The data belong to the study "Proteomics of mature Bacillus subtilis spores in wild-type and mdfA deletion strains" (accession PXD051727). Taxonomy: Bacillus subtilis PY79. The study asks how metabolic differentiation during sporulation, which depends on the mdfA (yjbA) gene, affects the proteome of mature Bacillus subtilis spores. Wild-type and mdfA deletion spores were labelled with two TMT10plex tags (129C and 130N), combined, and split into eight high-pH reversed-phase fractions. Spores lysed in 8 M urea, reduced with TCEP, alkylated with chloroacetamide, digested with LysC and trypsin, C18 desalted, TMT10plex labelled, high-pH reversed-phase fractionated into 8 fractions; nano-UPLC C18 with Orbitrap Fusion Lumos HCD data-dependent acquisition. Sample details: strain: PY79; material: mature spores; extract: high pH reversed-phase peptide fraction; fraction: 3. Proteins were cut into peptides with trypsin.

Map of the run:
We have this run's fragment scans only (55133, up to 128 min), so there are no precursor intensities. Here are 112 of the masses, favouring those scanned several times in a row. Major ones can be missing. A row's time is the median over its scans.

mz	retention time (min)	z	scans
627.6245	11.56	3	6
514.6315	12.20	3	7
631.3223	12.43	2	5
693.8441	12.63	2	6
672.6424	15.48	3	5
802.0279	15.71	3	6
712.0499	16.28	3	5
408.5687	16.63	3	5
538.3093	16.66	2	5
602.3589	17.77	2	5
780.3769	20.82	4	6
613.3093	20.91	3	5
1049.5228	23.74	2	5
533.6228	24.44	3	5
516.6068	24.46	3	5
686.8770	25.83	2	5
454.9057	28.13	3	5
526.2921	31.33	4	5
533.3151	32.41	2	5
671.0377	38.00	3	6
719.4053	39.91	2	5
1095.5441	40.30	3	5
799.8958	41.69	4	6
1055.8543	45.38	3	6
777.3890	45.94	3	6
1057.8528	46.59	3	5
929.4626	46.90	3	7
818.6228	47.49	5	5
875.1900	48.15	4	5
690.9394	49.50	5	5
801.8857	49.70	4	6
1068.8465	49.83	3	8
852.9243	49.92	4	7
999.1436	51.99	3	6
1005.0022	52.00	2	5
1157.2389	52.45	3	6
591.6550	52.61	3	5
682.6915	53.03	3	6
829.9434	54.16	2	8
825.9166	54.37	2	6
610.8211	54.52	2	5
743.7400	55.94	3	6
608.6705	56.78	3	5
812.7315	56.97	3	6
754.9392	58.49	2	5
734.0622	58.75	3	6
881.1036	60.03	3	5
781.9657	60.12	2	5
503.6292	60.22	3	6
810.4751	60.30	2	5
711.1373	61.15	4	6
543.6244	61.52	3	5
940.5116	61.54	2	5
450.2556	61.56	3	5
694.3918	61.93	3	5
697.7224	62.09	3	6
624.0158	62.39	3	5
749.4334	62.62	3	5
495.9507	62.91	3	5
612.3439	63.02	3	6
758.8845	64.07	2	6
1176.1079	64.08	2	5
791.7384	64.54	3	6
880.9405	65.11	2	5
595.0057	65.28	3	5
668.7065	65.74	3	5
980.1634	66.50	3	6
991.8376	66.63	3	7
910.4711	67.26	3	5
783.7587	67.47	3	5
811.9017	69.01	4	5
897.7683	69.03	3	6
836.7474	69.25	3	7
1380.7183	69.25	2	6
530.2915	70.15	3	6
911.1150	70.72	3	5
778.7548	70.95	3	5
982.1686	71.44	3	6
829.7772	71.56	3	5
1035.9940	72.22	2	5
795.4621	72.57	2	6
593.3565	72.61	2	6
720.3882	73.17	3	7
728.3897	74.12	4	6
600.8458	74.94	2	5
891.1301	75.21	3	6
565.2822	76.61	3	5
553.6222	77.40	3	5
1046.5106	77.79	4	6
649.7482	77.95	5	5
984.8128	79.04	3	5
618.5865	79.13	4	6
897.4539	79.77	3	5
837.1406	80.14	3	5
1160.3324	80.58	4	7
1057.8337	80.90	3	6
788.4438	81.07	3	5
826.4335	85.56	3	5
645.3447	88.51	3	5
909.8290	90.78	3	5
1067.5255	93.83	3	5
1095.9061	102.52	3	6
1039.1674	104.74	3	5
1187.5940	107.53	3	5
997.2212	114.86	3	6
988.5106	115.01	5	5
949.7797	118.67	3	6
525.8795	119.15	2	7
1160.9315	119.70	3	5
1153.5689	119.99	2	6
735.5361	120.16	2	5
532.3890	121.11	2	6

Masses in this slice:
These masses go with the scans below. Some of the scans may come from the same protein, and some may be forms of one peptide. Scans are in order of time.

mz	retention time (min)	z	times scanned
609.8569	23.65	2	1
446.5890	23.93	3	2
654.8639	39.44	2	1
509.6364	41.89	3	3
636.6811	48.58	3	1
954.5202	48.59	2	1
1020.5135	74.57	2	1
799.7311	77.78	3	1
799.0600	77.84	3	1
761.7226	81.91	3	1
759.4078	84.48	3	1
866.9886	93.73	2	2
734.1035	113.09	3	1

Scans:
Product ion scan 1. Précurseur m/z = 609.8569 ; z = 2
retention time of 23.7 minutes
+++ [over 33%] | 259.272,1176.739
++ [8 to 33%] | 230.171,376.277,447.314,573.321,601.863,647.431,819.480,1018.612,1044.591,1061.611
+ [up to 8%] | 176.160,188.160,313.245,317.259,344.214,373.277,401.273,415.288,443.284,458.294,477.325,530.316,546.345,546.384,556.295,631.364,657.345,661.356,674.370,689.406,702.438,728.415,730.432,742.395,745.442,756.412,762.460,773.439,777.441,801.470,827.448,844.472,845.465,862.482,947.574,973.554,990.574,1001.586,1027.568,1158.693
Match: [TMT6plex]-NVSPDTK[TMT6plex] (prob. 90%)
Protein: L-threonine dehydratase biosynthetic IlvA (ilvA, P37946)
Peak labels:
376.277 → y1
477.325 → y2
689.406 → y4
344.214 → b1
443.284 → b2
530.316 → b3
742.395 → b5
415.288 → a2
230.171 → tag ion

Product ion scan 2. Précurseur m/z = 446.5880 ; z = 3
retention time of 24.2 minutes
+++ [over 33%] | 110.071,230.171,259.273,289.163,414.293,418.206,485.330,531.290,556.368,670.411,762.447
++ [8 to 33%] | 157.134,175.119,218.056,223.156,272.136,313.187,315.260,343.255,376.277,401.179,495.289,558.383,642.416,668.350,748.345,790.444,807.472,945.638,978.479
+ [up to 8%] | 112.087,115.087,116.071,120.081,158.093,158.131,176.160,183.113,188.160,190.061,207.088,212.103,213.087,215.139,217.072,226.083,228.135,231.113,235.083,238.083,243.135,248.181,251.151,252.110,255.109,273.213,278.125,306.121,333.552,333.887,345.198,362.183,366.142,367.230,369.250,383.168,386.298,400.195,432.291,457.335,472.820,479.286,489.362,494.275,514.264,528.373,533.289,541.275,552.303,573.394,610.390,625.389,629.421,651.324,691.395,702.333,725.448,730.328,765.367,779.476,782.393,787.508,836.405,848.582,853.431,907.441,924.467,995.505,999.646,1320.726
Match: [TMT6plex]-IAAANHIENR (prob. 99%)
Protein: Asparagine synthetase [glutamine-hydrolyzing] 2 (asnH, P42113)
Peak labels:
175.119 → y1
289.163 → y2
418.206 → y3
531.290 → y4
668.350 → y5
782.393 → y6
853.431 → y7
924.467 → y8
995.505 → y9
343.255 → b1
414.293 → b2
485.330 → b3
556.368 → b4
670.411 → b5
807.472 → b6
158.093 → y1-NH3
272.136 → y2-NH3
400.195 → y3-H2O
401.179 → y3-NH3
514.264 → y4-NH3
651.324 → y5-NH3
765.367 → y6-NH3
836.405 → y7-NH3
907.441 → y8-NH3
978.479 → y9-NH3
790.444 → b6-NH3
315.260 → a1
386.298 → a2
457.335 → a3
528.373 → a4
642.416 → a5
779.476 → a6
215.139 → internal IE-CO
223.156 → internal HI-CO
243.135 → internal IE
251.151 → internal HI
252.110 → internal NH
110.071 → imm H
112.087 → imm R-NH3
230.171 → tag ion

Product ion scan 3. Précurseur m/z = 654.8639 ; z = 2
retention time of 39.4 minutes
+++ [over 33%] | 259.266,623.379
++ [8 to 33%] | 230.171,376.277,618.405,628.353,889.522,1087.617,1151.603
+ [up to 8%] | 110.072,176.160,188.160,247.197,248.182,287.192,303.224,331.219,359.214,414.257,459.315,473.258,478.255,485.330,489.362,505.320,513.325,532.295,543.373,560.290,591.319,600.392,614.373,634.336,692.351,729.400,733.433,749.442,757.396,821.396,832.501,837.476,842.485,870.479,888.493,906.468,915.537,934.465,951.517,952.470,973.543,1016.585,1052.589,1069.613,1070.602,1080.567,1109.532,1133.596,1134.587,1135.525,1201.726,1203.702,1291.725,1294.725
Match: [TMT6plex]-ENSPFEK[TMT6plex] (prob. 90%)
Protein: Pullulanase (amyX, C0SPA0)
Peak labels:
376.277 → y1
505.320 → y2
749.442 → y4
359.214 → b1
473.258 → b2
560.290 → b3
331.219 → a1
532.295 → a3
230.171 → tag ion

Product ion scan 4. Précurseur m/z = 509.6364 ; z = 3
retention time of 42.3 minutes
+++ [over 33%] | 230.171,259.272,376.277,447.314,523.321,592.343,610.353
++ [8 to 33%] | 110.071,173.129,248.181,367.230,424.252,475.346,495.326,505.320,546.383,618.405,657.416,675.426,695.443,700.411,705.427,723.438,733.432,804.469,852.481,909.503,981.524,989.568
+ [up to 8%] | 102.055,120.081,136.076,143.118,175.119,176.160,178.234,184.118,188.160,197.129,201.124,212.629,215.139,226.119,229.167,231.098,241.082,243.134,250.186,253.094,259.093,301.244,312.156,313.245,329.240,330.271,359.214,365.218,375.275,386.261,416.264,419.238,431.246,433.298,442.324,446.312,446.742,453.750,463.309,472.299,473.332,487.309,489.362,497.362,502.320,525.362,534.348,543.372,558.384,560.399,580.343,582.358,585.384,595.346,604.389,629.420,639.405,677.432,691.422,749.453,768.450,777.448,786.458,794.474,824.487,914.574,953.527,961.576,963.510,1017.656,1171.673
Match: [TMT6plex]-HGVSLEEVAK[TMT6plex] (prob. 99%)
Protein: Asparagine synthetase [glutamine-hydrolyzing] 2 (asnH, P42113)
Peak labels:
376.277 → y1
447.314 → y2
546.383 → y3
675.426 → y4
804.469 → y5
367.230 → b1
184.118 → b1^2
424.252 → b2
212.629 → b2^2
523.321 → b3
610.353 → b4
723.438 → b5
852.481 → b6
981.524 → b7
657.416 → y4-H2O
786.458 → y5-H2O
592.343 → b4-H2O
705.427 → b5-H2O
963.510 → b7-H2O
495.326 → a3
582.358 → a4
695.443 → a5
824.487 → a6
953.527 → a7
173.129 → internal SL-CO
201.124 → internal SL
215.139 → internal LE-CO
231.098 → internal EE-CO
241.082 → internal EE-H2O
243.134 → internal LE
259.093 → internal EE
102.055 → imm E
110.071 → imm H
230.171 → tag ion
Probable co-eluting peptide: [TMT6plex]-VLTNHDLEK[TMT6plex] [z=3] - b2 442.324, y2 505.320, b3 543.372, y3 618.405, y4 733.432, b5 794.474, b6 909.503

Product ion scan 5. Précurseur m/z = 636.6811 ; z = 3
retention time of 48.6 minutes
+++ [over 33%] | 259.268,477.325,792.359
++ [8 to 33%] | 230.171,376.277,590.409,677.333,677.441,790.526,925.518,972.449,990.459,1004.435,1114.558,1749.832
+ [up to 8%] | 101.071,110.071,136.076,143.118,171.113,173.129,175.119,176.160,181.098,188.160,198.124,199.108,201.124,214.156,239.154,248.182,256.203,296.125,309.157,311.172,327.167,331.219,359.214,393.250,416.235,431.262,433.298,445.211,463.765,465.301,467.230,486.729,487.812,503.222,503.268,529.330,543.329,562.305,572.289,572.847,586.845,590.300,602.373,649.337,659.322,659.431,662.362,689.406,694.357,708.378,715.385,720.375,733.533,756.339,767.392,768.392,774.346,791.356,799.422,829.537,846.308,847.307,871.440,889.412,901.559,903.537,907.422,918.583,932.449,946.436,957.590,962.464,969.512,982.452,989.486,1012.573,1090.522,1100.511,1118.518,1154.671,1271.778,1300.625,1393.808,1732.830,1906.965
Match: [TMT6plex]-EGSSSDPTQLSITK[TMT6plex] (prob. 99%)
Protein: Spore germination protein A3 (gerAC, P07870)
Peak labels:
376.277 → y1
477.325 → y2
590.409 → y3
677.441 → y4
790.526 → y5
918.583 → y6
359.214 → b1
416.235 → b2
503.268 → b3
590.300 → b4
677.333 → b5
792.359 → b6
889.412 → b7
990.459 → b8
1118.518 → b9
659.431 → y4-H2O
901.559 → y6-NH3
572.289 → b4-H2O
659.322 → b5-H2O
774.346 → b6-H2O
972.449 → b8-H2O
1100.511 → b9-H2O
1300.625 → b11-H2O
331.219 → a1
562.305 → a4
649.337 → a5
962.464 → a8
1090.522 → a9
171.113 → internal PT-CO
173.129 → internal LS-CO
181.098 → internal PT-H2O
199.108 → internal PT
201.124 → internal LS
309.157 → internal PTQ-H2O
327.167 → internal PTQ
101.071 → imm Q
230.171 → tag ion

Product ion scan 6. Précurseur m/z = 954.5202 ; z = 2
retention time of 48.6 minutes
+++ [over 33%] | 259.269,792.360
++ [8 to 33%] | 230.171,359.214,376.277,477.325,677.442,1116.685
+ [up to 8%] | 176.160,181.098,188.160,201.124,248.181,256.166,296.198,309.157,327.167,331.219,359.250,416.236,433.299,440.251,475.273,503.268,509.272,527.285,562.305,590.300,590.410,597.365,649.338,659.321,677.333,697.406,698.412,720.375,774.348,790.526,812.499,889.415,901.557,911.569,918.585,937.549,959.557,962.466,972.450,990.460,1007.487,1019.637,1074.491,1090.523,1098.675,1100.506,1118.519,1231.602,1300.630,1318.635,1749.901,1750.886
Same neutral mass as scan 5, in a different charge state and at about the same time. The peaks in common include scan 5's b8, b9, y1, y2, y3, y4, y5 and y6.
Match: [TMT6plex]-EGSSSDPTQLSITK[TMT6plex] (prob. 99%)
Protein: Spore germination protein A3 (gerAC, P07870)
Peak labels:
376.277 → y1
477.325 → y2
590.410 → y3
677.442 → y4
790.526 → y5
918.585 → y6
1019.637 → y7
1116.685 → y8
359.214 → b1
416.236 → b2
503.268 → b3
590.300 → b4
677.333 → b5
792.360 → b6
889.415 → b7
990.460 → b8
1118.519 → b9
1231.602 → b10
1318.635 → b11
359.250 → y1-NH3
901.557 → y6-NH3
1098.675 → y8-H2O
659.321 → b5-H2O
774.348 → b6-H2O
972.450 → b8-H2O
1100.506 → b9-H2O
1300.630 → b11-H2O
331.219 → a1
475.273 → a3
562.305 → a4
649.338 → a5
962.466 → a8
1090.523 → a9
201.124 → internal LS
309.157 → internal PTQ-H2O
327.167 → internal PTQ
440.251 → internal PTQL
527.285 → internal PTQLS
230.171 → tag ion

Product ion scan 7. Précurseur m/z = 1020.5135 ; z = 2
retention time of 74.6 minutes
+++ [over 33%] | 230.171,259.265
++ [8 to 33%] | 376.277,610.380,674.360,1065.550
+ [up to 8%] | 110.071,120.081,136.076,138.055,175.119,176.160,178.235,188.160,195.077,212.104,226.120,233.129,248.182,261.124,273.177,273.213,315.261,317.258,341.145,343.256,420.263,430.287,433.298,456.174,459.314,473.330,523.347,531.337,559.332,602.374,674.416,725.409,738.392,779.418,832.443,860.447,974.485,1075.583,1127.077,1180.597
Match: [TMT6plex]-LSEDWNPNEDSFK[TMT6plex] at M+1 (prob. 99%)
Protein: Spore germination protein A3 (gerAC, P07870)
Peak labels:
376.277 → y1
523.347 → y2
610.380 → y3
725.409 → y4
1065.550 → y7
343.256 → b1
430.287 → b2
559.332 → b3
674.360 → b4
860.447 → b5
974.485 → b6
315.261 → a1
531.337 → a3
832.443 → a5
341.145 → internal PNE
456.174 → internal PNED
120.081 → imm F
230.171 → tag ion

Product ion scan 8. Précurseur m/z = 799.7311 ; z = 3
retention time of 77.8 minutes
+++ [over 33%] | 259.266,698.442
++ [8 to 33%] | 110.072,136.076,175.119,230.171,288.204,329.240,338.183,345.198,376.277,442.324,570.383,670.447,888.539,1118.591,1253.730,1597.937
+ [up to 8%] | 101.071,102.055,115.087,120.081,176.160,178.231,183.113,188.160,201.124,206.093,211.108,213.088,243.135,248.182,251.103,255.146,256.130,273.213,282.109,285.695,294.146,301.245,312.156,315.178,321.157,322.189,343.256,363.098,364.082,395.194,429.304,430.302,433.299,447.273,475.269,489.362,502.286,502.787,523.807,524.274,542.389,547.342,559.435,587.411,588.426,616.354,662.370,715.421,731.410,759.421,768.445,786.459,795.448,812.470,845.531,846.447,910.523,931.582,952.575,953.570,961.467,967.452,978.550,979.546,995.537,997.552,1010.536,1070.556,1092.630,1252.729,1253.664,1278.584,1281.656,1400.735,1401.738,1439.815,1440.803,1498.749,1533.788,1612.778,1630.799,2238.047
Match: [TMT6plex]-K[TMT6plex]WDDDYFSNAEIDYR at M+2 (prob. 95%)
Protein: Spore germination protein A3 (gerAC, P07870)
Peak labels:
175.119 → y1
338.183 → y2
967.452 → y8
888.539 → b3
502.286 → b4^2
1118.591 → b5
1281.656 → b6
321.157 → y2-NH3
1612.778 → b9-NH3
559.435 → a1
1253.664 → a6
102.055 → imm E
120.081 → imm F
136.076 → imm Y
230.171 → tag ion
502.787 → b4^2 iso1

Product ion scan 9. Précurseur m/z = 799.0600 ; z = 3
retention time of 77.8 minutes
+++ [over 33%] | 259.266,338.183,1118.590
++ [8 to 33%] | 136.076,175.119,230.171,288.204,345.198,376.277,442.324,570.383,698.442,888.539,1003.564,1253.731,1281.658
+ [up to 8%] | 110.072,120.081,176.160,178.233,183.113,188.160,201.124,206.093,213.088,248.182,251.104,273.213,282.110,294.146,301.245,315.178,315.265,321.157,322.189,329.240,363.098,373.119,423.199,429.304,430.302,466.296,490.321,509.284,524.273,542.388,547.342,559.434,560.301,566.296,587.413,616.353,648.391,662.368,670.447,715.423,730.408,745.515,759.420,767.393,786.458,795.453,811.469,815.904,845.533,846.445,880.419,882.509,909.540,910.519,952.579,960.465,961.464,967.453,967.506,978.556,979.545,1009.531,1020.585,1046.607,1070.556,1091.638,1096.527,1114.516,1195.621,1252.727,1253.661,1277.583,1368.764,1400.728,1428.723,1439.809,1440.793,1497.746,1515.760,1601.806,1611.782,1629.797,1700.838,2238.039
Match: [TMT6plex]-K[TMT6plex]WDDDYFSNAEIDYR (prob. 99%)
Protein: Spore germination protein A3 (gerAC, P07870)
Peak labels:
175.119 → y1
338.183 → y2
566.296 → y4
880.419 → y7
967.453 → y8
1114.516 → y9
1277.583 → y10
888.539 → b3
1003.564 → b4
1118.590 → b5
1281.658 → b6
1428.723 → b7
1515.760 → b8
1629.797 → b9
1700.838 → b10
321.157 → y2-NH3
1497.746 → b8-H2O
1611.782 → b9-H2O
559.434 → a1
745.515 → a2
1253.661 → a6
1400.728 → a7
1601.806 → a9
120.081 → imm F
136.076 → imm Y
230.171 → tag ion

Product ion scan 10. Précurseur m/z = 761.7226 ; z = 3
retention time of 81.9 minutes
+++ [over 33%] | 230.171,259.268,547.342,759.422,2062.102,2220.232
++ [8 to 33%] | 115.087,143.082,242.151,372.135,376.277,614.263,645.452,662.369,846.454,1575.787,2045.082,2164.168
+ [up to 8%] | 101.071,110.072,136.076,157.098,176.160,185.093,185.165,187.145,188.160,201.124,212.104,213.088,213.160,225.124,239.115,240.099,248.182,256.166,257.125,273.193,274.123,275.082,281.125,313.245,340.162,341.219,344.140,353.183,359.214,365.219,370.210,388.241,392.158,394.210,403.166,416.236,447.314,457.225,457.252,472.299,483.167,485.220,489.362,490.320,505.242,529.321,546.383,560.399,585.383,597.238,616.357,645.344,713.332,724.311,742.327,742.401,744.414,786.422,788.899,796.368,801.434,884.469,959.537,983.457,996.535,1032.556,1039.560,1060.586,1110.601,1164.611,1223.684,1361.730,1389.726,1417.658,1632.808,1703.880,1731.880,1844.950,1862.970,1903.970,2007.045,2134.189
Match: no reliable match

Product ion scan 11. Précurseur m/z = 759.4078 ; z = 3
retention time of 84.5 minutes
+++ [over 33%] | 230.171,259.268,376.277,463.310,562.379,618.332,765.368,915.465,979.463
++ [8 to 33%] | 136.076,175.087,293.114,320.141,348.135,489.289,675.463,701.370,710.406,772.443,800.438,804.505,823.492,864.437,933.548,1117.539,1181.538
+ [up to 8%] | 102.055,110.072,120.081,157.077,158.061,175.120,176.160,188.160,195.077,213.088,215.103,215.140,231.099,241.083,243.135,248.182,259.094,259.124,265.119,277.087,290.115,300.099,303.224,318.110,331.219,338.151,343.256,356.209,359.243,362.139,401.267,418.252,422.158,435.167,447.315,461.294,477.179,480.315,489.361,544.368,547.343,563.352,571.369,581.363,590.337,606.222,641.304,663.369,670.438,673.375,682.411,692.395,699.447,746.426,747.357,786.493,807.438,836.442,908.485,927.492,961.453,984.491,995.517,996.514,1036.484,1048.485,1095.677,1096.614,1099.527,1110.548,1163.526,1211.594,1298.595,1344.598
Match: [TMT6plex]-IHTELIETDSTGLYDALR (prob. 90%)
Protein: Lactate utilization protein C (lutC, O32259)
Peak labels:
175.120 → y1
359.243 → y3
807.438 → y7
908.485 → y8
995.517 → y9
1110.548 → y10
1211.594 → y11
343.256 → b1
480.315 → b2
581.363 → b3
710.406 → b4
823.492 → b5
563.352 → b3-H2O
692.395 → b4-H2O
682.411 → a4
102.055 → imm E
110.072 → imm H
136.076 → imm Y
230.171 → tag ion

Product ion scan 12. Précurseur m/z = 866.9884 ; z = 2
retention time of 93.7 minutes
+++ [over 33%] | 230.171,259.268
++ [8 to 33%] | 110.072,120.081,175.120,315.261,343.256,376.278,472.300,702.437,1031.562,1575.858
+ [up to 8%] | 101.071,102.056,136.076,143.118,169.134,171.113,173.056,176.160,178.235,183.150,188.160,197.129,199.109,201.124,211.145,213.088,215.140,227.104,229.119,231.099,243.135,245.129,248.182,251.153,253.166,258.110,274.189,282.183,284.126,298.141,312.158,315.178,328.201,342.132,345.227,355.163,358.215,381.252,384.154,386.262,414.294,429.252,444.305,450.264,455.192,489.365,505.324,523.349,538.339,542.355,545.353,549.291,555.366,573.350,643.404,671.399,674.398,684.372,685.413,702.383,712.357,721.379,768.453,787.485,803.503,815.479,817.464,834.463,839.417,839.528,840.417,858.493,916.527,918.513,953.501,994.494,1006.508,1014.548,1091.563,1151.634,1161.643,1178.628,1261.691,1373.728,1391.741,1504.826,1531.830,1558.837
Match: [TMT6plex]-LETEITDFPLAVR (prob. 99%)
Protein: Pullulanase (amyX, C0SPA0)
Peak labels:
175.120 → y1
274.189 → y2
345.227 → y3
555.366 → y5
702.437 → y6
817.464 → y7
918.513 → y8
1261.691 → y11
343.256 → b1
472.300 → b2
573.350 → b3
815.479 → b5
916.527 → b6
1031.562 → b7
1178.628 → b8
328.201 → y3-NH3
538.339 → y5-NH3
685.413 → y6-NH3
315.261 → a1
444.305 → a2
545.353 → a3
787.485 → a5
858.493 → precursor-NH3^2
282.183 → internal PLA
358.215 → internal FPL
381.252 → internal PLAV
429.252 → internal FPLA
102.056 → imm E
120.081 → imm F
230.171 → tag ion

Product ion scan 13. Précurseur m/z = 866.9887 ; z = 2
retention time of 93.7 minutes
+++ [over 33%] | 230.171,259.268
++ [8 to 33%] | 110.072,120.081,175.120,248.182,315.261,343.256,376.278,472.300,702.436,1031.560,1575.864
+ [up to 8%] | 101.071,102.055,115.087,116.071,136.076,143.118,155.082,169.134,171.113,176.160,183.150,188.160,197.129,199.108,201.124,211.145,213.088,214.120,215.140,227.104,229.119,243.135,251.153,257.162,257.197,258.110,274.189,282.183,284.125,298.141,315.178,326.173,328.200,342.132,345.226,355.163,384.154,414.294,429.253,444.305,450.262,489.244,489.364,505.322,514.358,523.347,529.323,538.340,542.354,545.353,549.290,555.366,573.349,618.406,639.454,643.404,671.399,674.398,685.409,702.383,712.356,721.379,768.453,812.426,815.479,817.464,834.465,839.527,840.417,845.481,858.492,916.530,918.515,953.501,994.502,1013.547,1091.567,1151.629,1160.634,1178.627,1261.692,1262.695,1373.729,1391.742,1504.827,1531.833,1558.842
Same precursor as scan 12 and at about the same time. The peaks in common include that scan's y1, y2, y3, y5, y6, y7, y8 and y11.
Match: [TMT6plex]-LETEITDFPLAVR (prob. 99%)
Protein: Pullulanase (amyX, C0SPA0)
Peak labels:
175.120 → y1
274.189 → y2
345.226 → y3
555.366 → y5
702.436 → y6
817.464 → y7
918.515 → y8
1160.634 → y10
1261.692 → y11
343.256 → b1
472.300 → b2
573.349 → b3
702.383 → b4
815.479 → b5
916.530 → b6
1031.560 → b7
1178.627 → b8
257.162 → y2-NH3
328.200 → y3-NH3
538.340 → y5-NH3
685.409 → y6-NH3
1013.547 → b7-H2O
315.261 → a1
444.305 → a2
545.353 → a3
674.398 → a4
858.492 → precursor-NH3^2
282.183 → internal PLA
429.253 → internal FPLA
102.055 → imm E
120.081 → imm F
230.171 → tag ion
1262.695 → y11 iso1

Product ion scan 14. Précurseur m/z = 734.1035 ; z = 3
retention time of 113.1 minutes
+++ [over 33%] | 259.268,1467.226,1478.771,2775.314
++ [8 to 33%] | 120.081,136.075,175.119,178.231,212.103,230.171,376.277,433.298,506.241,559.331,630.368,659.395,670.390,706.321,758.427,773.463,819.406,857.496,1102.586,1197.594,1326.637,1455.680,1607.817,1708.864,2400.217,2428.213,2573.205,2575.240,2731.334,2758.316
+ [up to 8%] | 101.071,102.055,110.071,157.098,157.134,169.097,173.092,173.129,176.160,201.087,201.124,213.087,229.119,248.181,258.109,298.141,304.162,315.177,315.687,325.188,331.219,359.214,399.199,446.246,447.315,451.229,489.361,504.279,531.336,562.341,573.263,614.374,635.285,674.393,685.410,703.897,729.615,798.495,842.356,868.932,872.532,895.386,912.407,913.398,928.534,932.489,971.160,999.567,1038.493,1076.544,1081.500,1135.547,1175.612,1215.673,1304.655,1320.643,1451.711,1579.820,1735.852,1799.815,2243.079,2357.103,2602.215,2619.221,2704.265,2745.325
Match: [TMT6plex]-TLETVVDDILLVPEGK[TMT6plex] at M+1 (prob. 90%)
Protein: L-threonine dehydratase biosynthetic IlvA (ilvA, P37946)
Peak labels:
376.277 → y1
433.298 → y2
562.341 → y3
659.395 → y4
331.219 → b1
674.393 → b4
773.463 → b5
872.532 → b6
1102.586 → b8
1215.673 → b9
102.055 → imm E
230.171 → tag ion

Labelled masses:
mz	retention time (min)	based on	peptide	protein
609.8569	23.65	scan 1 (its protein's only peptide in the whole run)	[TMT6plex]-NVSPDTK[TMT6plex]	ilvA (rests on one peptide)
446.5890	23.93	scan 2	[TMT6plex]-IAAANHIENR	asnH
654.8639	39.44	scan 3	[TMT6plex]-ENSPFEK[TMT6plex]	amyX
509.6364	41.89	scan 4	[TMT6plex]-HGVSLEEVAK[TMT6plex]	asnH
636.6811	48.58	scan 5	[TMT6plex]-EGSSSDPTQLSITK[TMT6plex]	gerAC
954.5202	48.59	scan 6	[TMT6plex]-EGSSSDPTQLSITK[TMT6plex]	gerAC
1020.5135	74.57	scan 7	[TMT6plex]-LSEDWNPNEDSFK[TMT6plex] at M+1	gerAC
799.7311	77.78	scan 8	[TMT6plex]-K[TMT6plex]WDDDYFSNAEIDYR at M+2	gerAC
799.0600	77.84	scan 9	[TMT6plex]-K[TMT6plex]WDDDYFSNAEIDYR	gerAC
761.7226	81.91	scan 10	not assigned	-
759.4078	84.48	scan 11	[TMT6plex]-IHTELIETDSTGLYDALR	lutC
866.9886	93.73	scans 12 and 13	[TMT6plex]-LETEITDFPLAVR	amyX
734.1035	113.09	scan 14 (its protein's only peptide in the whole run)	[TMT6plex]-TLETVVDDILLVPEGK[TMT6plex] at M+1	ilvA (rests on one peptide)

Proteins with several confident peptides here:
- Scans 1 and 14: 2 peptides of L-threonine dehydratase biosynthetic IlvA (ilvA, P37946). These scans cover residues 204-210 and 256-271 of its 422 residues.
- Scans 2 and 4: 2 peptides of Asparagine synthetase [glutamine-hydrolyzing] 2 (asnH, P42113). These scans cover residues 475-484 and 714-723 of its 747 residues.
- Scans 3, 12 and 13: 2 peptides of Pullulanase (amyX, C0SPA0). These scans cover residues 36-48 and 345-351 of its 718 residues.
- Scans 5, 6, 7, 8 and 9: 3 peptides of Spore germination protein A3 (gerAC, P07870). These scans cover residues 59-72, 276-288 and 344-358 of its 373 residues.